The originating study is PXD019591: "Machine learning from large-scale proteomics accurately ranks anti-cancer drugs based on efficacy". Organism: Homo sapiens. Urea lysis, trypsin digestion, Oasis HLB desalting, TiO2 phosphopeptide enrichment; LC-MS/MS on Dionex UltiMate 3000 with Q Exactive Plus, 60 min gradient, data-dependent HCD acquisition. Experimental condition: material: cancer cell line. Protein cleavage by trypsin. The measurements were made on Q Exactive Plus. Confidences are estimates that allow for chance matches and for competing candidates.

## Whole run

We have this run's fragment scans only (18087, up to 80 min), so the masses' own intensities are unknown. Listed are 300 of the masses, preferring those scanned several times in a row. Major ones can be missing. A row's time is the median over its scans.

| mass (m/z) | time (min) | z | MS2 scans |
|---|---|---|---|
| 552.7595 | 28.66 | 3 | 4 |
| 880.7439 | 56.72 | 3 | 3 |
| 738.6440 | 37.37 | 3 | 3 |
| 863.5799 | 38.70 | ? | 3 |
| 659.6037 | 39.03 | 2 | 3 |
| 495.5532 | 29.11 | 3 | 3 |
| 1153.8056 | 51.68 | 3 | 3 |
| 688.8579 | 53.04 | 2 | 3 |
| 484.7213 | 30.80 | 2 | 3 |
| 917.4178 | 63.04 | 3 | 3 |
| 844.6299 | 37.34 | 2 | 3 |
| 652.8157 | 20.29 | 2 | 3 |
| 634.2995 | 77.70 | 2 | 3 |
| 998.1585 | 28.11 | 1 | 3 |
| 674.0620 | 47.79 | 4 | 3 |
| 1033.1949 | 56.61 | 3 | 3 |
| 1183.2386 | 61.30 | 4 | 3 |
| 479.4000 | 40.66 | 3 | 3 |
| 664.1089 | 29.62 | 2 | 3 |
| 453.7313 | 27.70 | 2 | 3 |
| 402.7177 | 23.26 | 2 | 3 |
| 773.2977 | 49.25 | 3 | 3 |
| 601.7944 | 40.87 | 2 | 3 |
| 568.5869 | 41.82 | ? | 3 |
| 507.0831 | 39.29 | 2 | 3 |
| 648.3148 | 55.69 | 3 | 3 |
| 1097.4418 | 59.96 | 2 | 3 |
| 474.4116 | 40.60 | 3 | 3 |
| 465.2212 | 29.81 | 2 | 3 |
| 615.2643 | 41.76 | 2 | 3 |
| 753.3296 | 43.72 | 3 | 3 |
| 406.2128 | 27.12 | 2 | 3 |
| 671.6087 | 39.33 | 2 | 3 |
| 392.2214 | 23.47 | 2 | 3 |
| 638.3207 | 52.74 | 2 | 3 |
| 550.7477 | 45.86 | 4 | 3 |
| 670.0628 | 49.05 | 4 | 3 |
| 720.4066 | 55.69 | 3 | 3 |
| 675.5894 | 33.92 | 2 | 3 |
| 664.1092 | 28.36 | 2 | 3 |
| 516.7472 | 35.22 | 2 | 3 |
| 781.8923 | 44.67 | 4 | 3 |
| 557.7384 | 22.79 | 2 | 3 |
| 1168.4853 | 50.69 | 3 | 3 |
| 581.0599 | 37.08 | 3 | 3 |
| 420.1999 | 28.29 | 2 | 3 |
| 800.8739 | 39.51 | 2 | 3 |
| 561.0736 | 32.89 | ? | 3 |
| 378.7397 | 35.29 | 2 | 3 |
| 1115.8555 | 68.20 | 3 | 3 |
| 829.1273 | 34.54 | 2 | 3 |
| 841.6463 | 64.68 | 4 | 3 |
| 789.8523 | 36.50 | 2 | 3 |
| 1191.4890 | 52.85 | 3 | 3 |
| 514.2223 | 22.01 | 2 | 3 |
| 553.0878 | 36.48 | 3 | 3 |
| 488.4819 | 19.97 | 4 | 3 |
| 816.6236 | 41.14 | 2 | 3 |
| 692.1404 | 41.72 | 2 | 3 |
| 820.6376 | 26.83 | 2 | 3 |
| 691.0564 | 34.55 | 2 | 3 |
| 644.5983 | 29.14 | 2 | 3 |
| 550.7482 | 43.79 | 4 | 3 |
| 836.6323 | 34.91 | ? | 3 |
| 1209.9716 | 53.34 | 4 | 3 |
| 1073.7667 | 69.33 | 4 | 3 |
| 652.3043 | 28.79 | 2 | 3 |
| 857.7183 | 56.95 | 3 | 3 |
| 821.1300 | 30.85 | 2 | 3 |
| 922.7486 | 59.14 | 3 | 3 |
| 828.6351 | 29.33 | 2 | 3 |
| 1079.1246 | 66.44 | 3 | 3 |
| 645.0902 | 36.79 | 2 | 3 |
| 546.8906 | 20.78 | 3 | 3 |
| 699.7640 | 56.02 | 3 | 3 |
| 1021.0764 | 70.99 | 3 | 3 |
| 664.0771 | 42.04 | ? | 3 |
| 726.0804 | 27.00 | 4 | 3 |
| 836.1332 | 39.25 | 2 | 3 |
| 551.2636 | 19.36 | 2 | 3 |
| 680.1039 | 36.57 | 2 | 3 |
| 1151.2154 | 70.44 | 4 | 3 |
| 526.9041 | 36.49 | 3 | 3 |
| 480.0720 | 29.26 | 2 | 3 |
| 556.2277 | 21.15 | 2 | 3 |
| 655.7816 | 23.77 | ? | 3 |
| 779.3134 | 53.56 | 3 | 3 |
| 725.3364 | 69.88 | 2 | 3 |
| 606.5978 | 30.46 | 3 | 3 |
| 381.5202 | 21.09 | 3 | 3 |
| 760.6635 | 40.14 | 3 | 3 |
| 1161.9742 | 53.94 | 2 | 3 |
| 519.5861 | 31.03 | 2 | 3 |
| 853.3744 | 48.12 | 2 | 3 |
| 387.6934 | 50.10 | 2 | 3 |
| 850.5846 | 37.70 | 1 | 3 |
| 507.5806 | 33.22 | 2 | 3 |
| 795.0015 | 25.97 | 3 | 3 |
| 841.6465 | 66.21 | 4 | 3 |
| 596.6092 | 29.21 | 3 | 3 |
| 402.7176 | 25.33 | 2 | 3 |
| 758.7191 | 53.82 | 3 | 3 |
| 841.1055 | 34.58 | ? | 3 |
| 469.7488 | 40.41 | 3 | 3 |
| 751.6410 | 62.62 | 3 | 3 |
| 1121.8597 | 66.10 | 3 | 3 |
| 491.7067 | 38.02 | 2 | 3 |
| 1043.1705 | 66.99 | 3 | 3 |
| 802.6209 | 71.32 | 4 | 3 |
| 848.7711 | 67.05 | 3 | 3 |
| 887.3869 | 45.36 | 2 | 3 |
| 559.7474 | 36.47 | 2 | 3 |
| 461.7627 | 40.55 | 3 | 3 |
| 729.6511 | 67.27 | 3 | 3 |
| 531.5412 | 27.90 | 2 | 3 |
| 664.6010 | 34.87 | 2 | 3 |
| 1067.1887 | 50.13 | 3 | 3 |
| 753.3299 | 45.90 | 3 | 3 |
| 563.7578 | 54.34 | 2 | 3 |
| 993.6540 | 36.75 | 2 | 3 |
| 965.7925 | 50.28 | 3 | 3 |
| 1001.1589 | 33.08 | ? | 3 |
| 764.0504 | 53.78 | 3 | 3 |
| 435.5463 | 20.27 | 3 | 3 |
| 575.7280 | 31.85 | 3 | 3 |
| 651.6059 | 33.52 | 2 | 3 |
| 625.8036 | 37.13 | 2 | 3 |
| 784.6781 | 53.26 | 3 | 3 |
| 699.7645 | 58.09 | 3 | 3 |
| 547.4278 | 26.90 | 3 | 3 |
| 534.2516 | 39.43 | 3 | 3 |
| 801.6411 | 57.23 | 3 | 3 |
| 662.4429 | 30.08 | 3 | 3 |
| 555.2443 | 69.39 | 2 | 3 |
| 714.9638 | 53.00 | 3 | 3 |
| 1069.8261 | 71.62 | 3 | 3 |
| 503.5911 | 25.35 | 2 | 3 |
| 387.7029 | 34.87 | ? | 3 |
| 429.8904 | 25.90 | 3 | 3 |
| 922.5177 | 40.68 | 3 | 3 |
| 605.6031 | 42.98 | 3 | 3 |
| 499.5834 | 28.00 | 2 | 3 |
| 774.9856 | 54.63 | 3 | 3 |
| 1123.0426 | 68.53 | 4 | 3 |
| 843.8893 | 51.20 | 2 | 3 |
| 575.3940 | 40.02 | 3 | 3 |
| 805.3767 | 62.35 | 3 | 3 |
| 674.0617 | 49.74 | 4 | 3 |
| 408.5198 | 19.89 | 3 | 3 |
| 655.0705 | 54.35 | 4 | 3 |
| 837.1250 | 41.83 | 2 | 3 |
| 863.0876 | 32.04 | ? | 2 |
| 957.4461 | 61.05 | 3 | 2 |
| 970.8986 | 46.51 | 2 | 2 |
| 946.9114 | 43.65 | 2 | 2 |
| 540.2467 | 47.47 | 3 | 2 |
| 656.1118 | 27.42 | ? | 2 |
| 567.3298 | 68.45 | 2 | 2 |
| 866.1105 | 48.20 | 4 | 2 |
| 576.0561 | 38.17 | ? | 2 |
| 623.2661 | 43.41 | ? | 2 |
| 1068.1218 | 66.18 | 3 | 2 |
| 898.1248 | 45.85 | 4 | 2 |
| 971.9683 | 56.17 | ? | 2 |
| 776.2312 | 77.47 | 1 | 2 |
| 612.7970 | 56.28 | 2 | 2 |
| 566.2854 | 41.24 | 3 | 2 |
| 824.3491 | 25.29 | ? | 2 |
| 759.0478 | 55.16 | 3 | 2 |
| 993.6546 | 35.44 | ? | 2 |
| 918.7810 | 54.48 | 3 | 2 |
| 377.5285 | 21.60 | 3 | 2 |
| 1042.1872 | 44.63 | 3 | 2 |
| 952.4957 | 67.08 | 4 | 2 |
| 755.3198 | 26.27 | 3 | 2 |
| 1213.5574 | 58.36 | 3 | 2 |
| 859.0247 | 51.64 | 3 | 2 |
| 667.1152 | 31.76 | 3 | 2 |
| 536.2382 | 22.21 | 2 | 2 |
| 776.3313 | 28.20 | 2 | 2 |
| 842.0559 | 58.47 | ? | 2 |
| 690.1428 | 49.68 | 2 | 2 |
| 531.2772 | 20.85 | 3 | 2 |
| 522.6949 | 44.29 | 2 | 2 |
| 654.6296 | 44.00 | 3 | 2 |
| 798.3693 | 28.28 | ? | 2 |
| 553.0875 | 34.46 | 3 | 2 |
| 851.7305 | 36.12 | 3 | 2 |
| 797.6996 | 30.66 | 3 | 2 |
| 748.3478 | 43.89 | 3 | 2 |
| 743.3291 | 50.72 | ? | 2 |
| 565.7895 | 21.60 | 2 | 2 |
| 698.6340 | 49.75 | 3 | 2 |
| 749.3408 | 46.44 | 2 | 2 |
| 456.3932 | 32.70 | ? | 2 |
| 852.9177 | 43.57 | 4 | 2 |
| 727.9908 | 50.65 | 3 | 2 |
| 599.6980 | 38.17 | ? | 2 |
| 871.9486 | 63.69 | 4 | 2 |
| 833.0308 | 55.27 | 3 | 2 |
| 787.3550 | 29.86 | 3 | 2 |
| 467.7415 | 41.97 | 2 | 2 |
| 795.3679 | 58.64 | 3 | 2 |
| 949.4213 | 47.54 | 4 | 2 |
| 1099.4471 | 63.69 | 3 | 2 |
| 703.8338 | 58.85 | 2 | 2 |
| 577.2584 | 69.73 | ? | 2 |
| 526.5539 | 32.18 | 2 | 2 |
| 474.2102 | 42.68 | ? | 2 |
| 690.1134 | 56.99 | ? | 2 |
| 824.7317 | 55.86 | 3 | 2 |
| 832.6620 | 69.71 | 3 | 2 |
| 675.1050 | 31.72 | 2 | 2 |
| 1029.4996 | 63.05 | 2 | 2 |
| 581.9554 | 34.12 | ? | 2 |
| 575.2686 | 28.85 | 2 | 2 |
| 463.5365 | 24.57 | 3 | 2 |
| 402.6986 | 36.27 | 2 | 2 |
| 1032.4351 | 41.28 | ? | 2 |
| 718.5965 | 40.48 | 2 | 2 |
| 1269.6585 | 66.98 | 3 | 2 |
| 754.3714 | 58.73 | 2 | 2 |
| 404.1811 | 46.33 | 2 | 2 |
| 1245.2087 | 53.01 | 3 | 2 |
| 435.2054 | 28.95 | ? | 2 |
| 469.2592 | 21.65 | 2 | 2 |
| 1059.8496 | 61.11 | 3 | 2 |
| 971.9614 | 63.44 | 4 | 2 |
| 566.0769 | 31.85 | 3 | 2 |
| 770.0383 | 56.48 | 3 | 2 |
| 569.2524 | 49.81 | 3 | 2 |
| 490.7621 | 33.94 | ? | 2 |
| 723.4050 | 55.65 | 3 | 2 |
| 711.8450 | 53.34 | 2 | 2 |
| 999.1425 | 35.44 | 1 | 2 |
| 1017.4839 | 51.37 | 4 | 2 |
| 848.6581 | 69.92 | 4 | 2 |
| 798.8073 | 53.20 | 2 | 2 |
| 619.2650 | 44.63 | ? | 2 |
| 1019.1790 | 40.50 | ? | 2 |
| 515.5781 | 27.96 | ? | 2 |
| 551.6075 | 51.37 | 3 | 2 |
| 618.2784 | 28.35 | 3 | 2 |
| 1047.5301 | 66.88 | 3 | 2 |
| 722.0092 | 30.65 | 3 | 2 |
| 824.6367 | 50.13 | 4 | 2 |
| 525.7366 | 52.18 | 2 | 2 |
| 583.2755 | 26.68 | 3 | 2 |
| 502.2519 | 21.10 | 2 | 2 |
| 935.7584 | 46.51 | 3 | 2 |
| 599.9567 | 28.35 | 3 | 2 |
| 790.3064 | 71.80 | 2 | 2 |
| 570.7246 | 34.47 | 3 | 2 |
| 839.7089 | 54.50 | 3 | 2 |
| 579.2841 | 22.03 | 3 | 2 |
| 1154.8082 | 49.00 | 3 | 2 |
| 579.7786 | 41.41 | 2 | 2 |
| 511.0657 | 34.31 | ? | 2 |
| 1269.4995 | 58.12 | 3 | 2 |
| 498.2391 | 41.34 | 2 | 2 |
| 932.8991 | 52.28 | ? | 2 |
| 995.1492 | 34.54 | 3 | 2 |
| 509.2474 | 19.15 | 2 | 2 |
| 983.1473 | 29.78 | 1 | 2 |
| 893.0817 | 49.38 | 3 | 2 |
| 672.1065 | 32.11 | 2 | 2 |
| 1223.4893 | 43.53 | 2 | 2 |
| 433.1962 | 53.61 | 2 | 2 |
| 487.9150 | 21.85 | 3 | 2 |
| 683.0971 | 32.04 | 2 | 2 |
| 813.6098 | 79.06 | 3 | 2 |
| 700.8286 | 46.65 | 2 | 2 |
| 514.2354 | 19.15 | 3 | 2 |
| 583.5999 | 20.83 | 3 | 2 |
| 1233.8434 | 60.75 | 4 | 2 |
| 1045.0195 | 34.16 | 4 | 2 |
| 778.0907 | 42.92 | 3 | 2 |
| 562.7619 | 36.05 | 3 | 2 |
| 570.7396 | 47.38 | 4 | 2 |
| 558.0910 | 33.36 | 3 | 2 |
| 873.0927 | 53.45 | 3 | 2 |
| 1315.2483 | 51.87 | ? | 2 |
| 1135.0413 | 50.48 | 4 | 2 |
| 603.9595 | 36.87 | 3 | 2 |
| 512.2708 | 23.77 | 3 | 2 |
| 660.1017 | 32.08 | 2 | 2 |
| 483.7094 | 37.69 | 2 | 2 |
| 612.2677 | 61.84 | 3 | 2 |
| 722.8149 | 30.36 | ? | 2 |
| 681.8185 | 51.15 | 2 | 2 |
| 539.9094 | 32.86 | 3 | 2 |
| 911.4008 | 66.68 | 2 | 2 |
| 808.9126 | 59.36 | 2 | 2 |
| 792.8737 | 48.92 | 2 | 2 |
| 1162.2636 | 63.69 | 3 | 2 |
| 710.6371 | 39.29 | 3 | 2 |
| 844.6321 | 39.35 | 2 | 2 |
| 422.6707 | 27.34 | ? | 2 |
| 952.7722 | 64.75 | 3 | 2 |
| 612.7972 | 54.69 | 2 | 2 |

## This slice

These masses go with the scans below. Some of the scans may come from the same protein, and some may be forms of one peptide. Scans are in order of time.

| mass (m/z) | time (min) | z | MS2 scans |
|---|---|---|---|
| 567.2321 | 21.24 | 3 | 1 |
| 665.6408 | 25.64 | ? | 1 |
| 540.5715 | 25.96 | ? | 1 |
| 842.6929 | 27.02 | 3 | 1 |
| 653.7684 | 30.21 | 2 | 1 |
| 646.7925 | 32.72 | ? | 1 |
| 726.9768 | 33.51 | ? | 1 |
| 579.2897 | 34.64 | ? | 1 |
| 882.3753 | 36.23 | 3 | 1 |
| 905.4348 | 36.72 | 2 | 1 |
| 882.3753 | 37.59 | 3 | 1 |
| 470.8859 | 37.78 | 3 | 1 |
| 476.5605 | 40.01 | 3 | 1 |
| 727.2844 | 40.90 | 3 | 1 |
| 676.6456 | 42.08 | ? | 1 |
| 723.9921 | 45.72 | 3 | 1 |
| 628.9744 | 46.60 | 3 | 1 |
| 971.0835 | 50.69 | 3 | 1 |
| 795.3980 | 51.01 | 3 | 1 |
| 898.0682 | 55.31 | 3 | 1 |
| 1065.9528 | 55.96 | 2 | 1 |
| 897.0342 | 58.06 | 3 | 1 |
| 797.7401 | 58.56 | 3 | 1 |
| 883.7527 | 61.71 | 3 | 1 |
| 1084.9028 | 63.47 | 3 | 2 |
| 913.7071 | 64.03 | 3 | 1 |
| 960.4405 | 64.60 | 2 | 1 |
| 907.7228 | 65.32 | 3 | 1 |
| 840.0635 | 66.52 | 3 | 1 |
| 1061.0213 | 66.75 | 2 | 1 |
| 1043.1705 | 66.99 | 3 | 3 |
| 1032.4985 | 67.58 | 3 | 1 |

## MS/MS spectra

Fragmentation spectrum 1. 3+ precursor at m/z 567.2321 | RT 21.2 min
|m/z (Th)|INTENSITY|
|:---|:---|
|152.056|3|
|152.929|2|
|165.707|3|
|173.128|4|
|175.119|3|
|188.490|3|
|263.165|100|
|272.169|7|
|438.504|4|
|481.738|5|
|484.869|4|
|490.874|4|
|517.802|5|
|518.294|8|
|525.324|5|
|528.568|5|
Matched peaks:
mz,ion
175.119,y1
272.169,y2
525.324,y4
263.165,y4^2
Top hit: LS(ph)GEHSESST(ph)PRPR
Estimated probability: 25%
Alternatives: LSGEHS(ph)ESST(ph)PRPR (confidence 5%); LSGEHSES(ph)ST(ph)PRPR (confidence 5%); LSGEHSESS(ph)T(ph)PRPR (confidence 5%)
The fragments leave the site open.
From: Pogo transposable element with ZNF domain (POGZ, Q7Z3K3), if the peptide is right

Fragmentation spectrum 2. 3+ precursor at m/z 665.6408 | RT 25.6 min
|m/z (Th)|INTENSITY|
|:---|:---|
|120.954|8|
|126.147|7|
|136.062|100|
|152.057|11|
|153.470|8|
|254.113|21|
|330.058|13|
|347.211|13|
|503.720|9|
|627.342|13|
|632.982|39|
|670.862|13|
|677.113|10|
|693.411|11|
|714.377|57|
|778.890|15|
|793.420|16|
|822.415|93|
Matched peaks:
mz,ion
693.411,y6
347.211,y6^2
627.342,y11^2
670.862,y12^2
714.377,y13^2
778.890,y14^2
822.415,y15^2
254.113,b3-98
503.720,b10-98^2
632.982,p-98^3
Top hit: S(ph)PSSESSPQHPTPPARPR
Estimated probability: 70%
Alternatives: SPS(ph)SESSPQHPTPPARPR (confidence 20%)
The fragments leave the site open.
From: Dual specificity mitogen-activated protein kinase kinase 7 (MAP2K7, O14733)

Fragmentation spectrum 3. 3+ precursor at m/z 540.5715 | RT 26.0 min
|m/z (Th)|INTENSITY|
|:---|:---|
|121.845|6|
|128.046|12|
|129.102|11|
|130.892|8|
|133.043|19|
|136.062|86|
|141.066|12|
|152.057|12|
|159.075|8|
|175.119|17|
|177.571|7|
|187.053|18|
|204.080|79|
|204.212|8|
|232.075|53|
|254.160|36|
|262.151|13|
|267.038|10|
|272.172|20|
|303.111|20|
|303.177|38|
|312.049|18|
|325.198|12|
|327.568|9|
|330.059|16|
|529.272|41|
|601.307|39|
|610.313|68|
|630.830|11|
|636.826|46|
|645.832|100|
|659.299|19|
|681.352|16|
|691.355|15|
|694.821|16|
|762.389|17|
Matched peaks:
mz,ion
175.119,y1
303.177,y2
529.272,y4
659.299,y11^2
694.821,y12^2
232.075,b2
303.111,b3
610.313,y11-98^2
645.832,y12-98^2
681.352,y13-98^2
133.043,a1
204.080,a2
254.160,internal PR
325.198,internal APR
Top hit: C(cam)AAPRPPSSS(ph)PEQR
Estimated probability: 65%
Alternatives: C(cam)AAPRPPSS(ph)SPEQR (confidence 20%); C(cam)AAPRPPS(ph)SSPEQR (confidence 5%)
The fragments leave the site open.
From: Serine/threonine-protein phosphatase 6 regulatory subunit 3 (PPP6R3, Q5H9R7)

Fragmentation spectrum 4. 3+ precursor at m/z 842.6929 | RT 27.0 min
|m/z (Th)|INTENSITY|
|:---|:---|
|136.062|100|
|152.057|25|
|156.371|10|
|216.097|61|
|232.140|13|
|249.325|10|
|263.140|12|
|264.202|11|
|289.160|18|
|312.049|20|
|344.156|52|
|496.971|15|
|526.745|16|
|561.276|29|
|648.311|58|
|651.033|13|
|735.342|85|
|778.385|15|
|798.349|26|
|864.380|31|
Matched peaks:
mz,ion
232.140,y2
289.160,y3
561.276,y6
648.311,y7
735.342,y8
864.380,y9
216.097,b2
344.156,b3
Top hit: SQQPYNNQGQQQNM(ox)ESSGSQGGR
Estimated probability: 85%
From: TATA-binding protein-associated factor 2N (TAF15, Q92804)

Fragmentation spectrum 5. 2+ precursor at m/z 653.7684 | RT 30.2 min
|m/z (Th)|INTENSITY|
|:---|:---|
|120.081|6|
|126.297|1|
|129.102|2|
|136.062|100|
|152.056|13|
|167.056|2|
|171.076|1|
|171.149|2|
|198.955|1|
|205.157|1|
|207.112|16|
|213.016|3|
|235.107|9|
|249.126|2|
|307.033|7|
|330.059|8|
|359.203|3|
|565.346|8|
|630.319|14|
Matched peaks:
mz,ion
359.203,y3
630.319,y6
235.107,b2
207.112,a2
120.081,F immonium
Top hit: SFTSSS(ph)PSSPSR
Estimated probability: 40%
Alternatives: SFTS(ph)SSPSSPSR (confidence 20%); SFTSS(ph)SPSSPSR (confidence 15%); SFT(ph)SSSPSSPSR (confidence 10%)
The fragments leave the site open.
From: Sorbin and SH3 domain-containing protein 2 (SORBS2, O94875)

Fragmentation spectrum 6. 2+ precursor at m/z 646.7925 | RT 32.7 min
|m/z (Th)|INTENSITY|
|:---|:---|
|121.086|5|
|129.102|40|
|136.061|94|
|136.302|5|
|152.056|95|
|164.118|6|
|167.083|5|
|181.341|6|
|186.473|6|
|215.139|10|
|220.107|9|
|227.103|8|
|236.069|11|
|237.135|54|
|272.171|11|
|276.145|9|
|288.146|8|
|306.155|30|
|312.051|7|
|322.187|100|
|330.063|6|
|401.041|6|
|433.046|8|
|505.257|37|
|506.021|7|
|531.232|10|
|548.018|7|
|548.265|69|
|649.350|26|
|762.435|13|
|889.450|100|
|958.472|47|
Matched peaks:
mz,ion
322.187,y2
889.450,y7
237.135,b2
958.472,y8-98
548.265,y9-98^2
306.155,b3-98
Top hit: VHS(ph)PQQVDFR
Estimated probability: 90%
From: Myosin light chain kinase, smooth muscle (MYLK, Q15746)

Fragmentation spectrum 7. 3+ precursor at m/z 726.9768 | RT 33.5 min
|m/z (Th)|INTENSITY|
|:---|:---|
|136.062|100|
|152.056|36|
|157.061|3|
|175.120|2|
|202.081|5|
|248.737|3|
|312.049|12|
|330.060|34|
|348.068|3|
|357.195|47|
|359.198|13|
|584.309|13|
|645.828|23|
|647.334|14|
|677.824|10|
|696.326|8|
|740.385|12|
Matched peaks:
mz,ion
175.120,y1
359.198,y3
202.081,b2
584.309,y11-98^2
696.326,y13-98^2
Top hit: NSSNTSVGS(ph)PS(ph)NTIGRTPSR
Estimated probability: 45%
Alternatives: NSSNTSVGS(ph)PSNT(ph)IGRTPSR (confidence 25%); NSSNTSVGS(ph)PSNTIGRT(ph)PSR (confidence 5%)
The fragments leave the site open.
From: CLIP-associating protein 1 (CLASP1, Q7Z460), if the peptide is right

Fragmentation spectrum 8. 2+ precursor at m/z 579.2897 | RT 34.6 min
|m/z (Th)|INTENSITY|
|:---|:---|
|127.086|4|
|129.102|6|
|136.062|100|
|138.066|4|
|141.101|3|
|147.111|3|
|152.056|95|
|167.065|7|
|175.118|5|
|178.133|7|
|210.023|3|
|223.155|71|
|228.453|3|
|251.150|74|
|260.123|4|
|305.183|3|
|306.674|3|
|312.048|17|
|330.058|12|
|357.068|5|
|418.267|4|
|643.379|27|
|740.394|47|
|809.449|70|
Matched peaks:
mz,ion
147.111,y1
305.183,y3
418.267,y4
643.379,y6
251.150,b2
129.102,y1-18
809.449,y8-98
223.155,a2
Top hit: HLPS(ph)PQLGTK
Estimated probability: 99%
From: Pleckstrin homology domain-containing family A member 4 (PLEKHA4, Q9H4M7)

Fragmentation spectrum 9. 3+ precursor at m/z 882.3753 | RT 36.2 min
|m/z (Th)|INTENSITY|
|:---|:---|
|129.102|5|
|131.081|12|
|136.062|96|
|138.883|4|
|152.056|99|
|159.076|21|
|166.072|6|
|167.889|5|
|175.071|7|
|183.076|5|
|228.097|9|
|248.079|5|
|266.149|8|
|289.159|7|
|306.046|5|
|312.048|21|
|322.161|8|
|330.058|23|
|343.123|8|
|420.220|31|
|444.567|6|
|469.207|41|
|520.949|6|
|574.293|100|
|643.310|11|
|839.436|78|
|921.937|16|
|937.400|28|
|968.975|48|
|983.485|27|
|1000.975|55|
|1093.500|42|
Matched peaks:
mz,ion
289.159,y2
574.293,y5
937.400,y8
469.207,y8^2
159.076,b2
643.310,y6-98
322.161,y6-98^2
839.436,y8-98
420.220,y8-98^2
983.485,y10-98
921.937,y18-98^2
1000.975,y20-98^2
228.097,b3-18
343.123,b4-18
131.081,a2
175.071,internal SS
Top hit: ASSDGEGTM(ox)SRPASVDGSPVS(ph)PSTNR
Estimated probability: 90%
From: Insulin receptor substrate 1 (IRS1, P35568)

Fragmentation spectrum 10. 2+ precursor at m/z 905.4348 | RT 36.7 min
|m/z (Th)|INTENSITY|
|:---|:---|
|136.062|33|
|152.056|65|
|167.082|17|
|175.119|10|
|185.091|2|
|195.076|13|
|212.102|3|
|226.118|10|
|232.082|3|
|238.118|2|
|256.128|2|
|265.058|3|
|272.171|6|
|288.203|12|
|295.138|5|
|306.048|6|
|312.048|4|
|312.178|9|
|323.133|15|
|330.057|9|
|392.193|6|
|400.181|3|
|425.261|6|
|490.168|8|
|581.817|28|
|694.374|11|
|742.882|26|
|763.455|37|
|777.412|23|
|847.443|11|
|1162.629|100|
Matched peaks:
mz,ion
175.119,y1
312.178,y2
425.261,y3
763.455,y6
1162.629,y10
581.817,y10^2
694.374,y12^2
256.128,b3
777.412,y14-98^2
238.118,b3-18
167.082,internal SP-18
185.091,internal SP
226.118,internal PQ
265.058,internal PS(ph)
400.181,internal QPSS
490.168,internal PS(ph)PQ
Top hit: ASPS(ph)PQPSSQPLQIHR
Estimated probability: 98%
From: Echinoderm microtubule-associated protein-like 4 (EML4, Q9HC35)

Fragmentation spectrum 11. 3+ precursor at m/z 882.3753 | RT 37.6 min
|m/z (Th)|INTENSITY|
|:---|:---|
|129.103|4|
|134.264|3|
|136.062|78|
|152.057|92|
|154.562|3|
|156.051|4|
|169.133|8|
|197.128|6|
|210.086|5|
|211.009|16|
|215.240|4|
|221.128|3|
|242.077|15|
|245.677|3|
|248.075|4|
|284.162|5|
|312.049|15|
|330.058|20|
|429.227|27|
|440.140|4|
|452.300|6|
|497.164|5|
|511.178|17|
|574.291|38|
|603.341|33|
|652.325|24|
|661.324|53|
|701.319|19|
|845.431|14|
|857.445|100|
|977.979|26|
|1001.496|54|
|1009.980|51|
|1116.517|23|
Matched peaks:
mz,ion
574.291,y5
661.324,y6
857.445,y8
429.227,y8^2
1001.496,y10
1116.517,y11
1009.980,y20^2
977.979,y20-64^2
169.133,internal PV-28
197.128,internal PV
Top hit: ASS(ph)DGEGTM(ox)SRPASVDGSPVSPSTNR
Estimated probability: 35%
Alternatives: AS(ph)SDGEGTM(ox)SRPASVDGSPVSPSTNR (confidence 25%)
The fragments leave the site open.
From: Insulin receptor substrate 1 (IRS1, P35568), if the peptide is right

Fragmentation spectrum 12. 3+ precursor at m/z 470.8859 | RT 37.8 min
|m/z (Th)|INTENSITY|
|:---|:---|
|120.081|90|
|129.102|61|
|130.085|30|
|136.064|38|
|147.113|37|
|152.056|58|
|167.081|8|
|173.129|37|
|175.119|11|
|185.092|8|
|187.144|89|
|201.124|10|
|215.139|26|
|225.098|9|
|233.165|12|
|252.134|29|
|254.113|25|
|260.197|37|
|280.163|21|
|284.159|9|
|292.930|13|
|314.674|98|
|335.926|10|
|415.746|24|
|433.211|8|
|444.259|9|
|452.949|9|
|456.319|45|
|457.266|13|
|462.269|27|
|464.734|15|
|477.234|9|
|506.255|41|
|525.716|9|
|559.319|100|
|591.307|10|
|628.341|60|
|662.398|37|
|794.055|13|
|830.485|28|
Matched peaks:
mz,ion
147.113,y1
260.197,y2
456.319,y4
464.734,y8^2
201.124,b2
129.102,y1-18
130.085,y1-17
662.398,y6-98
830.485,y8-98
415.746,y8-98^2
506.255,y9-98^2
284.159,b3-18
173.129,a2
Top hit: LSTT(ph)PAHS(ph)PVLK
Estimated probability: 95%
From: Angiomotin-like protein 1 (AMOTL1, Q8IY63)

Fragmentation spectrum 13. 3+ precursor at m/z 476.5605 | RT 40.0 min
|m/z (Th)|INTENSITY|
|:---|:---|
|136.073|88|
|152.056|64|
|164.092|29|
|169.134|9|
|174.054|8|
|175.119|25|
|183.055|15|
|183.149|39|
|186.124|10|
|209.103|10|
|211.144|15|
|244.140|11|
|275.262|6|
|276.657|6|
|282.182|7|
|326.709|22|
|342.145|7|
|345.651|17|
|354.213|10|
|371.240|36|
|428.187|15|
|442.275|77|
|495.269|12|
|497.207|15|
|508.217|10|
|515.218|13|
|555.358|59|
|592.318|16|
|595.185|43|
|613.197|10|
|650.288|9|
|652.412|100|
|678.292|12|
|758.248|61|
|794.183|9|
Matched peaks:
mz,ion
175.119,y1
371.240,y3
186.124,y3^2
442.275,y4
555.358,y5
652.412,y6
326.709,y6^2
244.140,b2
613.197,b5
354.213,y3-17
428.187,b4-98
515.218,b5-98
595.185,b5-18
758.248,b6-18
183.149,internal PL-28
211.144,internal PL
282.182,internal PLA
136.073,Y immonium
Top hit: RSS(ph)DSYPLAPVR
Estimated probability: 80%
Alternatives: RS(ph)SDSYPLAPVR (confidence 20%)
The fragments leave the site open.
From: Rho GTPase-activating protein 29 (ARHGAP29, Q52LW3)

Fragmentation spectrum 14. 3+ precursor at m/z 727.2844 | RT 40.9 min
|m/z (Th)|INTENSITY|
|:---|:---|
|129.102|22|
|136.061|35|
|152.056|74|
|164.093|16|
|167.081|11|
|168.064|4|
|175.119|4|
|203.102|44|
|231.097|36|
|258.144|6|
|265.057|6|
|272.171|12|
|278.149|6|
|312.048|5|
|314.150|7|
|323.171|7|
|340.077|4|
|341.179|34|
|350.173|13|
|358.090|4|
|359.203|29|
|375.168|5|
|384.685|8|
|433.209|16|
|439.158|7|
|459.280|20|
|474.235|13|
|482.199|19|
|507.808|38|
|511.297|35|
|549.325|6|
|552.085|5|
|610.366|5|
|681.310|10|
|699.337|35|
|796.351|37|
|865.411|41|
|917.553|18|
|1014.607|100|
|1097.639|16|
Matched peaks:
mz,ion
175.119,y1
272.171,y2
359.203,y3
474.235,y4
699.337,y6
350.173,y6^2
482.199,y8^2
231.097,b2
384.685,y7-98^2
865.411,y8-98
433.209,y8-98^2
203.102,a2
375.168,internal MDK
Top hit: TEMDKS(ph)PFNSPS(ph)PQDSPR
Estimated probability: 50%
Alternatives: TEMDKSPFNS(ph)PS(ph)PQDSPR (confidence 35%)
The fragments leave the site open.
From: Nuclear factor 1 C-type (NFIC, P08651)

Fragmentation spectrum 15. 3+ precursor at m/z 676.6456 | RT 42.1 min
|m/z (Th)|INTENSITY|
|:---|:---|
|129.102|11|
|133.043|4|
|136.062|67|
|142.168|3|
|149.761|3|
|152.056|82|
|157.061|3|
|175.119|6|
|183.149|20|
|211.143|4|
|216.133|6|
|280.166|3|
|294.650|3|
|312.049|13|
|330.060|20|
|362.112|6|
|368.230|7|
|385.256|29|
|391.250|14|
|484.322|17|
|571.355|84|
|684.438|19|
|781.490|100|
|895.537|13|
Matched peaks:
mz,ion
175.119,y1
385.256,y3
484.322,y4
571.355,y5
684.438,y6
781.490,y7
391.250,y7^2
895.537,y8
216.133,b2
368.230,y3-17
183.149,internal PI-28
211.143,internal PI
362.112,internal SNC(cam)
133.043,C(cam) immonium
Top hit: SKS(ph)QSSSNC(cam)SNPISVPLR
Estimated probability: 20%
Alternatives: SKSQS(ph)SSNC(cam)SNPISVPLR (confidence 20%); SKSQSSS(ph)NC(cam)SNPISVPLR (confidence 20%); SKSQSS(ph)SNC(cam)SNPISVPLR (confidence 15%)
The fragments leave the site open.
From: Insulin receptor substrate 1 (IRS1, P35568), if the peptide is right

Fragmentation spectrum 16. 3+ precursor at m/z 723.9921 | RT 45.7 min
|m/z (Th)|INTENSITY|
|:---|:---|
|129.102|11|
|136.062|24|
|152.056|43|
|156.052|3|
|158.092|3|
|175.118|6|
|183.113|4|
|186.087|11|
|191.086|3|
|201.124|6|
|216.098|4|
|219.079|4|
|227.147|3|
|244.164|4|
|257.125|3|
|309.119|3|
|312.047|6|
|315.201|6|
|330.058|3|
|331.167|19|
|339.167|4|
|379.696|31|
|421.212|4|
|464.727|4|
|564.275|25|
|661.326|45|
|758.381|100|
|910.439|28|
Matched peaks:
mz,ion
175.118,y1
564.275,y4
661.326,y5
331.167,y5^2
758.381,y6
379.696,y6^2
201.124,b2
158.092,y1-17
421.212,y7-98^2
464.727,y8-98^2
183.113,b2-18
186.087,internal QG
191.086,internal SM-28
216.098,internal SQ
219.079,internal SM
257.125,internal QGA
Top hit: LSMSQGAVANANST(ph)PPPYER
Estimated probability: 80%
Alternatives: LSMSQGAVANANS(ph)TPPPYER (confidence 5%)
The fragments leave the site open.
From: RNA-binding protein 14 (RBM14, Q96PK6)

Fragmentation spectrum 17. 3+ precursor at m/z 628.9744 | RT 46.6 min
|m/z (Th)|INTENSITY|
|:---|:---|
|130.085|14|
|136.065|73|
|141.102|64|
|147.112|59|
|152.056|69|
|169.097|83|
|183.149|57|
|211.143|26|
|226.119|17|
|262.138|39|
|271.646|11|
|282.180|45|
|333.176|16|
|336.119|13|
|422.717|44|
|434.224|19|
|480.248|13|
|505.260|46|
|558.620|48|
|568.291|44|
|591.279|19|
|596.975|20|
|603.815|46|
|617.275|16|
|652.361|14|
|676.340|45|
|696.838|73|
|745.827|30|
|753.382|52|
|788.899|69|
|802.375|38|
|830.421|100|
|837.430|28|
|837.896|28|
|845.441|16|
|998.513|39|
Matched peaks:
mz,ion
147.112,y1
262.138,y2
333.176,y3
434.224,y4
505.260,y5
830.421,y8
617.275,y11^2
745.827,y14^2
802.375,y15^2
837.896,y16^2
591.279,y17^3
211.143,b2
282.180,b3
652.361,b7
130.085,y1-17
998.513,y10-98
568.291,y11-98^2
696.838,y14-98^2
753.382,y15-98^2
788.899,y16-98^2
837.430,y17-98^2
183.149,a2
141.102,internal PA-28
169.097,internal PA
Top hit: LPALGEAHVS(ph)PEVATADK
Estimated probability: 99%
From: PHD and RING finger domain-containing protein 1 (PHRF1, Q9P1Y6)

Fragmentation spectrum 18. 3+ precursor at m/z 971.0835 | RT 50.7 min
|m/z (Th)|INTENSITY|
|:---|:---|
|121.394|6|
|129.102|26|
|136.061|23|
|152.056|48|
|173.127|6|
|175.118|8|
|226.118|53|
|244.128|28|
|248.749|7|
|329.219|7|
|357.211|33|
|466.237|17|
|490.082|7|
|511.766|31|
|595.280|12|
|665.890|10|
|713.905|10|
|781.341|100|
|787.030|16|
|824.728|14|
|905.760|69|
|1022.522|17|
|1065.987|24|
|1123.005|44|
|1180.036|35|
Matched peaks:
mz,ion
175.118,y1
466.237,y4
595.280,y5
781.341,y7
1022.522,y9
511.766,y9^2
244.128,b3
357.211,b4
226.118,b3-18
329.219,a4
Top hit: GSVILDS(ph)GHLSTASSS(ph)DDLKGEEGSFR
Estimated probability: 10%
Alternatives: GSVILDSGHLS(ph)TASSS(ph)DDLKGEEGSFR (confidence 5%); GSVILDS(ph)GHLSTAS(ph)SSDDLKGEEGSFR (confidence 5%); GSVILDS(ph)GHLSTASS(ph)SDDLKGEEGSFR (confidence 5%)
The fragments leave the site open.
From: Unconventional myosin-XVIIIa (MYO18A, Q92614), if the peptide is right

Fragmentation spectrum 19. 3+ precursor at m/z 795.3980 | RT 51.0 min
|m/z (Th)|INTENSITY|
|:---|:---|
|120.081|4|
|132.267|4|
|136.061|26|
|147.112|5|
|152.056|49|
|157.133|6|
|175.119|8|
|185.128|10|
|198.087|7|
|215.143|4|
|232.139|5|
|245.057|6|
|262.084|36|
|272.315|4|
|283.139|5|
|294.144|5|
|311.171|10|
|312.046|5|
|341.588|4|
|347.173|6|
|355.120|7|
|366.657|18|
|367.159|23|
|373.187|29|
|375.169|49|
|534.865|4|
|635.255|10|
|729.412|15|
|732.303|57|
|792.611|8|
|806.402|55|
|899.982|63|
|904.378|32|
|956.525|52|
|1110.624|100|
Matched peaks:
mz,ion
175.119,y1
1110.624,y10
729.412,y13^2
262.084,b2
375.169,b3
899.982,y17-98^2
956.525,y18-98^2
198.087,b2-64
245.057,b2-17
311.171,b3-64
347.173,a3
Top hit: M(ox)NILGSQS(ph)PLHPSTLSTVIHR
Estimated probability: 70%
Alternatives: M(ox)NILGS(ph)QSPLHPSTLSTVIHR (confidence 20%)
The fragments leave the site open.
From: Growth factor receptor-bound protein 10 (GRB10, Q13322)

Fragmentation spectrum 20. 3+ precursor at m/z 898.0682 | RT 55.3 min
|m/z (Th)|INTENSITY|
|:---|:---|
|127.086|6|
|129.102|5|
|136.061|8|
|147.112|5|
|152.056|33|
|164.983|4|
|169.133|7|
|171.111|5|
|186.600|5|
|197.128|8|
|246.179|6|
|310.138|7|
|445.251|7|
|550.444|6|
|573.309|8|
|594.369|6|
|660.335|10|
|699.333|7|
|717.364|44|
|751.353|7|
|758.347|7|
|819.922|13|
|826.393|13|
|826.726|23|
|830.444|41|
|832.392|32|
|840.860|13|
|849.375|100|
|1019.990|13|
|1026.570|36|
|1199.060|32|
Matched peaks: none
Top hit: none found

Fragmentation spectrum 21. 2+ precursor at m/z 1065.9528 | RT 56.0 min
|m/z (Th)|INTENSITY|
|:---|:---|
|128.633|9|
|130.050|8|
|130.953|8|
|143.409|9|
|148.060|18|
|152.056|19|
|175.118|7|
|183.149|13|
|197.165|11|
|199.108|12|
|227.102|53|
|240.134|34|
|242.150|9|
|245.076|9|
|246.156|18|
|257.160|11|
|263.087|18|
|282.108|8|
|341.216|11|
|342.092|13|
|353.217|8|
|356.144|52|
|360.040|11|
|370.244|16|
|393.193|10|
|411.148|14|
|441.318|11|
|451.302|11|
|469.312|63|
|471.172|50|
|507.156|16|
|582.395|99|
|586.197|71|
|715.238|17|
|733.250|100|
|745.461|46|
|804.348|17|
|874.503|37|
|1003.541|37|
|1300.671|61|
Matched peaks:
mz,ion
148.060,y1
263.087,y2
507.156,y4
733.250,y6
257.160,b2
370.244,b3
469.312,b4
582.395,b5
745.461,b6
874.503,b7
1003.541,b8
130.050,y1-18
245.076,y2-18
715.238,y6-18
240.134,b2-17
353.217,b3-17
451.302,b4-18
1300.671,b11-98
441.318,a4
199.108,internal PE-28
227.102,internal PE
242.150,internal QL
341.216,internal QLV
356.144,internal PEE
471.172,internal DPEE
586.197,internal PEEDD
Top hit: KQLVIYEEIS(ph)DPEEDDE
Estimated probability: 99%
From: Protein SSX1 (SSX1, Q16384) (or a close relative)

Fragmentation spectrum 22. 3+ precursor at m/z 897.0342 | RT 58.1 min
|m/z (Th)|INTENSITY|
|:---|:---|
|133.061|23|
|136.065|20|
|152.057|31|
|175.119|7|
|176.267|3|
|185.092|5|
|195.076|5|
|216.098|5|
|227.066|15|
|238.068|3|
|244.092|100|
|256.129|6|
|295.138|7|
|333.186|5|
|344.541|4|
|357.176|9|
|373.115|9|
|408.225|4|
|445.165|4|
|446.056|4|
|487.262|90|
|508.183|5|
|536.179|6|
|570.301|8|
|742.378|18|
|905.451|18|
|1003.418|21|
Matched peaks:
mz,ion
175.119,y1
333.186,y3
487.262,y5
1003.418,y9
244.092,b2
357.176,b3
570.301,y6-98
742.378,y8-98
905.451,y9-98
227.066,b2-17
216.098,a2
373.115,internal PDC(cam)
536.179,internal PDC(cam)Y
Top hit: DQLPDC(cam)YSTT(ph)PGGTLYATT(ph)PGGTR
Estimated probability: 45%
Alternatives: DQLPDC(cam)YS(ph)TTPGGTLYATT(ph)PGGTR (confidence 15%); DQLPDC(cam)YST(ph)TPGGTLYATT(ph)PGGTR (confidence 10%); DQLPDC(cam)Y(ph)STTPGGTLYATT(ph)PGGTR (confidence 10%)
The fragments leave the site open.
From: Eukaryotic translation initiation factor 4E-binding protein 3 (EIF4EBP3, O60516), if the peptide is right

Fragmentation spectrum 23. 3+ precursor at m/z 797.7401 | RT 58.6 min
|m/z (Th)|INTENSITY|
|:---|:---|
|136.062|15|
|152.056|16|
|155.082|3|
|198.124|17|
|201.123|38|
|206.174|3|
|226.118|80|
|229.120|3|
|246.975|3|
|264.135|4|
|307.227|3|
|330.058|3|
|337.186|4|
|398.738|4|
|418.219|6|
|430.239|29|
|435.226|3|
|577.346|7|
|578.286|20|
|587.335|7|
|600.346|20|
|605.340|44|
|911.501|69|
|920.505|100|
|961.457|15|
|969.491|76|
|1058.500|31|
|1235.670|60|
Matched peaks:
mz,ion
430.239,y4
600.346,y6
398.738,y8^2
969.491,y19^2
229.120,b2
1235.670,y13-98
920.505,y19-98^2
201.123,a2
155.082,internal PG
198.124,internal PQ-28
226.118,internal PQ
605.340,internal PGLSLH
Top hit: DIPQPGLSLHPSSS(ph)VPVGLPTGR
Estimated probability: 35%
Alternatives: DIPQPGLSLHPSS(ph)SVPVGLPTGR (confidence 30%); DIPQPGLSLHPS(ph)SSVPVGLPTGR (confidence 20%)
The fragments leave the site open.
From: Rho guanine nucleotide exchange factor 28 (ARHGEF28, Q8N1W1)

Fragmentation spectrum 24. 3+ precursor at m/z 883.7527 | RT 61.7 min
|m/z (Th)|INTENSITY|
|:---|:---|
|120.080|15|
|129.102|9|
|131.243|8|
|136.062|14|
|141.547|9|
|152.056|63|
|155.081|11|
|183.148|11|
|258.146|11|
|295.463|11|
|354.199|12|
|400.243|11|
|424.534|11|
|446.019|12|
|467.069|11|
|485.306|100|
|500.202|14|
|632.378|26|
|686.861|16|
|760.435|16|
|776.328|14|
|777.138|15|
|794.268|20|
Matched peaks:
mz,ion
485.306,y4
632.378,y5
760.435,y6
686.861,y12^2
129.102,y1-18
258.146,y2-17
155.081,internal PG
500.202,internal PGTED
120.080,F immonium
Top hit: NTPS(ph)PDVTLGTNPGTEDIQFPIQK
Estimated probability: 30%
Alternatives: NT(ph)PSPDVTLGTNPGTEDIQFPIQK (confidence 15%)
The fragments leave the site open.
From: SURP and G-patch domain-containing protein 2 (SUGP2, Q8IX01), if the peptide is right

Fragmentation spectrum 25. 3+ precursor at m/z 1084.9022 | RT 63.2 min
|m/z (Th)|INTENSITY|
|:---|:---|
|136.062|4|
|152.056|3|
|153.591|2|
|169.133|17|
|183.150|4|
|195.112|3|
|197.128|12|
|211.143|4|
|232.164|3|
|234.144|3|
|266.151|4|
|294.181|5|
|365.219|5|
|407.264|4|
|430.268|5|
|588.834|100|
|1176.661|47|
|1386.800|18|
Matched peaks:
mz,ion
234.144,y2
430.268,y4
1176.661,y12
588.834,y12^2
1386.800,y14
169.133,internal PV-28
183.150,internal PL-28
195.112,internal PP
197.128,internal PV
211.143,internal PL
266.151,internal PPA
294.181,internal PVP
365.219,internal PAPV
407.264,internal PVPL
Top hit: PADTPPAPS(ph)PPPTPAPVPVPLPPSTPAPVPVSK
Estimated probability: 25%
Alternatives: PADT(ph)PPAPSPPPTPAPVPVPLPPSTPAPVPVSK (confidence 20%); PADTPPAPSPPPT(ph)PAPVPVPLPPSTPAPVPVSK (confidence 10%)
The fragments leave the site open.
From: Epidermal growth factor receptor kinase substrate 8 (EPS8, Q12929), if the peptide is right

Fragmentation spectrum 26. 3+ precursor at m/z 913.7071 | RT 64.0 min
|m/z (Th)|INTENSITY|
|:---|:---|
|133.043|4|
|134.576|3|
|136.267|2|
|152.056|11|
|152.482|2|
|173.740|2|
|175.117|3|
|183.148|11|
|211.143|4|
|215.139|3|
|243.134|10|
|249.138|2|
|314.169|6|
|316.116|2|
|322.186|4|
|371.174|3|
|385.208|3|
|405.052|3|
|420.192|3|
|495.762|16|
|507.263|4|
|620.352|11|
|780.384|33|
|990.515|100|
Matched peaks:
mz,ion
175.117,y1
322.186,y2
507.263,y4
620.352,y5
780.384,y6
990.515,y8
495.762,y8^2
243.134,b2
314.169,b3
385.208,b4
215.139,a2
183.148,internal PI-28
211.143,internal PI
371.174,internal C(cam)PI
133.043,C(cam) immonium
Top hit: LEAAGS(ph)FNSDDDAESC(cam)PIC(cam)LNAFR
Estimated probability: 30%
Alternatives: LEAAGSFNSDDDAES(ph)C(cam)PIC(cam)LNAFR (confidence 30%); LEAAGSFNS(ph)DDDAESC(cam)PIC(cam)LNAFR (confidence 25%)
The fragments leave the site open.
From: PHD and RING finger domain-containing protein 1 (PHRF1, Q9P1Y6)

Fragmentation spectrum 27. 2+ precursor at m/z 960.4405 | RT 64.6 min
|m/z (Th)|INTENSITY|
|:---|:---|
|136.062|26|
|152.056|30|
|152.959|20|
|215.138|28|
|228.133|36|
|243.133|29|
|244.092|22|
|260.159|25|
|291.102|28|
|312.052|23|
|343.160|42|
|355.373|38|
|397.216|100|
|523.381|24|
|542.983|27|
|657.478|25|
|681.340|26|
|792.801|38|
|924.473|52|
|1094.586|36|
Matched peaks:
mz,ion
260.159,y2
397.216,y3
924.473,y8
1094.586,y10
228.133,b2
343.160,b3
243.133,y2-17
244.092,internal QD
Top hit: VQDTS(ph)NTGLGEDIIHQL
Estimated probability: 70%
Alternatives: VQDT(ph)SNTGLGEDIIHQL (confidence 10%); VQDTSNT(ph)GLGEDIIHQL (confidence 5%)
The fragments leave the site open.
From: WD repeat-containing protein 75 (WDR75, Q8IWA0)

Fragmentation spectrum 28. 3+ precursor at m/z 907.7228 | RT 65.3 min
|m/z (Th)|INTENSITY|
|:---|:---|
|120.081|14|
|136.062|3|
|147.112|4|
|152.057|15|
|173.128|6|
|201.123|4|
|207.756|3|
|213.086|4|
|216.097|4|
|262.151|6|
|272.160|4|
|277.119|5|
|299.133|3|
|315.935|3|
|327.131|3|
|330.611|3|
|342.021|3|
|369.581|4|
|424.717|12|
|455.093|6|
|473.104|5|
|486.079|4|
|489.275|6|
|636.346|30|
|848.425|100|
Matched peaks:
mz,ion
262.151,y2
489.275,y4
636.346,y5
848.425,y7
424.717,y7^2
272.160,b3
173.128,internal IS-28
201.123,internal IS
213.086,internal PD
216.097,internal TN
277.119,internal FE
120.081,F immonium
Top hit: TGIPSGDELDS(ph)FETNTEPDFNISR
Estimated probability: 20%
Alternatives: TGIPSGDELDSFET(ph)NTEPDFNISR (confidence 15%); TGIPS(ph)GDELDSFETNTEPDFNISR (confidence 15%); TGIPSGDELDSFETNT(ph)EPDFNISR (confidence 10%)
The fragments leave the site open.
From: Rho guanine nucleotide exchange factor 28 (ARHGEF28, Q8N1W1), if the peptide is right

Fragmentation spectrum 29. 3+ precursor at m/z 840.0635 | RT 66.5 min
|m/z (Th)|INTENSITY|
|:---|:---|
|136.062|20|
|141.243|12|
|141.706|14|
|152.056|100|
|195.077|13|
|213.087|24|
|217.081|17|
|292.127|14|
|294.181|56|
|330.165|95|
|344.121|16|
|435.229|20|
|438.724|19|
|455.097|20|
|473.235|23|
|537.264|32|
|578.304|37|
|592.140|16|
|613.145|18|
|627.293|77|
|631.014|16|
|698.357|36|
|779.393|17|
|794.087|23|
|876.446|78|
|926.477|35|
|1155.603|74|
Matched peaks:
mz,ion
294.181,y2
537.264,y4
779.393,y6
876.446,y7
438.724,y7^2
627.293,y10^2
217.081,b2
330.165,b3
473.235,y8-98^2
1155.603,y10-98
578.304,y10-98^2
213.087,internal PD
344.121,internal NDN
Top hit: TDLLVNDNPDPAPLS(ph)PELQDFK
Estimated probability: 90%
From: Zinc finger transcription factor Trps1 (TRPS1, Q9UHF7)

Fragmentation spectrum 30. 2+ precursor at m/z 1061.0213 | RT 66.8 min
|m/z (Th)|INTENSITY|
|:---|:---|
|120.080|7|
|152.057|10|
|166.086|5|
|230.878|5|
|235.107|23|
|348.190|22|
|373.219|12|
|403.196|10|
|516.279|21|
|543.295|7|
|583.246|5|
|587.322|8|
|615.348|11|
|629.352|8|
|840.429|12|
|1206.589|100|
Matched peaks:
mz,ion
373.219,y3
235.107,b2
348.190,b3
840.429,y8-98
1206.589,y12-98
587.322,b6-18
120.080,F immonium
Top hit: SFLVASVLPGPDGNINS(ph)PTR
Estimated probability: 90%
From: Pogo transposable element with ZNF domain (POGZ, Q7Z3K3)

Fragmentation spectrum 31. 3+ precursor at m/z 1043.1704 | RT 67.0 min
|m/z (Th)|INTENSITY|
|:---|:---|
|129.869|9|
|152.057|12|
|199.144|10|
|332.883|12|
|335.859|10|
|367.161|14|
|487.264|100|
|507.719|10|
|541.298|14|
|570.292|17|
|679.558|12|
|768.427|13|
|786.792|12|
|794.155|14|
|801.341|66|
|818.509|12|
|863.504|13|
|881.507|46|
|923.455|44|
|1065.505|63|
Matched peaks:
mz,ion
487.264,y5
923.455,y9
199.144,b2
541.298,b6
768.427,b8
881.507,b9
570.292,y6-18
863.504,b9-18
367.161,internal PPGD
Top hit: VVLGDGVQLPPGDYSTT(ph)PGGTLFSTTPGGTR
Estimated probability: 30%
Alternatives: VVLGDGVQLPPGDY(ph)STTPGGTLFSTTPGGTR (confidence 10%); VVLGDGVQLPPGDYST(ph)TPGGTLFSTTPGGTR (confidence 5%)
The fragments leave the site open.
From: Eukaryotic translation initiation factor 4E-binding protein 1 (EIF4EBP1, Q13541), if the peptide is right

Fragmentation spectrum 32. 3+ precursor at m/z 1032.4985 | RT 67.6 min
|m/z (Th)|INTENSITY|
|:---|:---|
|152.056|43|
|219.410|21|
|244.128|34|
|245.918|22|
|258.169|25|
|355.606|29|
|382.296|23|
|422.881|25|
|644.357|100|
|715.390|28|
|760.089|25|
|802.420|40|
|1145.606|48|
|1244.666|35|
Matched peaks:
mz,ion
644.357,y6
715.390,y7
802.420,y8
1145.606,y11
1244.666,y12
244.128,internal SVG
Top hit: DS(ph)ELKT(ph)PPSVGPPSVTVVTLESAPSALEK
Estimated probability: 20%
Alternatives: DSELKT(ph)PPS(ph)VGPPSVTVVTLESAPSALEK (confidence 15%); DSELKT(ph)PPSVGPPS(ph)VTVVTLESAPSALEK (confidence 10%)
The fragments leave the site open.
From: Msx2-interacting protein (SPEN, Q96T58), if the peptide is right

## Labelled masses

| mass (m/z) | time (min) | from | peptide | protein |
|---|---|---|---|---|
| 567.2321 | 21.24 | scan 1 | LS(ph)GEHSESST(ph)PRPR (only a guess) | POGZ, if the peptide is right |
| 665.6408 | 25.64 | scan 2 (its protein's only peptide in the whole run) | S(ph)PSSESSPQHPTPPARPR (site uncertain) | MAP2K7 (rests on one peptide) |
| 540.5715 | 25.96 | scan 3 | C(cam)AAPRPPSSS(ph)PEQR (site uncertain) | PPP6R3 |
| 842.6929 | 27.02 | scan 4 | SQQPYNNQGQQQNM(ox)ESSGSQGGR | TAF15 |
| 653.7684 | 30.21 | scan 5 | SFTSSS(ph)PSSPSR (site uncertain) | SORBS2 |
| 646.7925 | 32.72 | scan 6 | VHS(ph)PQQVDFR | MYLK |
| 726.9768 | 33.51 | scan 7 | NSSNTSVGS(ph)PS(ph)NTIGRTPSR (only a guess) | CLASP1, if the peptide is right |
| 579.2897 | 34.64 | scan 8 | HLPS(ph)PQLGTK | PLEKHA4 |
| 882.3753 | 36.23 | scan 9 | ASSDGEGTM(ox)SRPASVDGSPVS(ph)PSTNR | IRS1 |
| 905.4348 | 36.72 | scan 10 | ASPS(ph)PQPSSQPLQIHR | EML4 |
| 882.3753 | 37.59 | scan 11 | ASS(ph)DGEGTM(ox)SRPASVDGSPVSPSTNR (only a guess) | IRS1, if the peptide is right |
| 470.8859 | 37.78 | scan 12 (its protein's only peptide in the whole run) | LSTT(ph)PAHS(ph)PVLK | AMOTL1 (rests on one peptide) |
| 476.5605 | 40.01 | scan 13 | RSS(ph)DSYPLAPVR (site uncertain) | ARHGAP29 |
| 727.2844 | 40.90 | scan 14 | TEMDKS(ph)PFNSPS(ph)PQDSPR (site uncertain) | NFIC |
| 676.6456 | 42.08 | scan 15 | SKS(ph)QSSSNC(cam)SNPISVPLR (only a guess) | IRS1, if the peptide is right |
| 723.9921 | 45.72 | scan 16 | LSMSQGAVANANST(ph)PPPYER (site uncertain) | RBM14 |
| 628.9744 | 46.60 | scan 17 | LPALGEAHVS(ph)PEVATADK | PHRF1 |
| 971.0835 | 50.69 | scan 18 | GSVILDS(ph)GHLSTASSS(ph)DDLKGEEGSFR (only a guess) | MYO18A, if the peptide is right |
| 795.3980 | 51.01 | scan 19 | M(ox)NILGSQS(ph)PLHPSTLSTVIHR (site uncertain) | GRB10 |
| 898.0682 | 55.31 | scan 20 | unknown | - |
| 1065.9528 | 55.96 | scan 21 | KQLVIYEEIS(ph)DPEEDDE | SSX1 (or a close relative) |
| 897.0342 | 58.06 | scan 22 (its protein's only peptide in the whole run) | DQLPDC(cam)YSTT(ph)PGGTLYATT(ph)PGGTR (only a guess) | EIF4EBP3, if the peptide is right (rests on one peptide) |
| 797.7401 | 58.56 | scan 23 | DIPQPGLSLHPSSS(ph)VPVGLPTGR (site uncertain) | ARHGEF28 |
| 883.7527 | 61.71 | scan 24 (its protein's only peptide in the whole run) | NTPS(ph)PDVTLGTNPGTEDIQFPIQK (only a guess) | SUGP2, if the peptide is right (rests on one peptide) |
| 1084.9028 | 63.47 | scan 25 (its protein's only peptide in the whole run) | PADTPPAPS(ph)PPPTPAPVPVPLPPSTPAPVPVSK (only a guess) | EPS8, if the peptide is right (rests on one peptide) |
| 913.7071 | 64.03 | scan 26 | LEAAGS(ph)FNSDDDAESC(cam)PIC(cam)LNAFR (site uncertain) | PHRF1 |
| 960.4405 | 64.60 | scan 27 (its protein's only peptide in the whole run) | VQDTS(ph)NTGLGEDIIHQL (site uncertain) | WDR75 (rests on one peptide) |
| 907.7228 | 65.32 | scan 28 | TGIPSGDELDS(ph)FETNTEPDFNISR (only a guess) | ARHGEF28, if the peptide is right |
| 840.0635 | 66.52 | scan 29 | TDLLVNDNPDPAPLS(ph)PELQDFK | TRPS1 |
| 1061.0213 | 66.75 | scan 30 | SFLVASVLPGPDGNINS(ph)PTR | POGZ |
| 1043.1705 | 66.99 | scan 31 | VVLGDGVQLPPGDYSTT(ph)PGGTLFSTTPGGTR (only a guess) | EIF4EBP1, if the peptide is right |
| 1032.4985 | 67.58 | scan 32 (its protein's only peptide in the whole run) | DS(ph)ELKT(ph)PPSVGPPSVTVVTLESAPSALEK (only a guess) | SPEN, if the peptide is right (rests on one peptide) |

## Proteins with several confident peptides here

- Scans 17 and 26: 2 peptides of PHD and RING finger domain-containing protein 1 (PHRF1, Q9P1Y6). These scans cover residues 93-116 and 1220-1237 of its 1649 residues.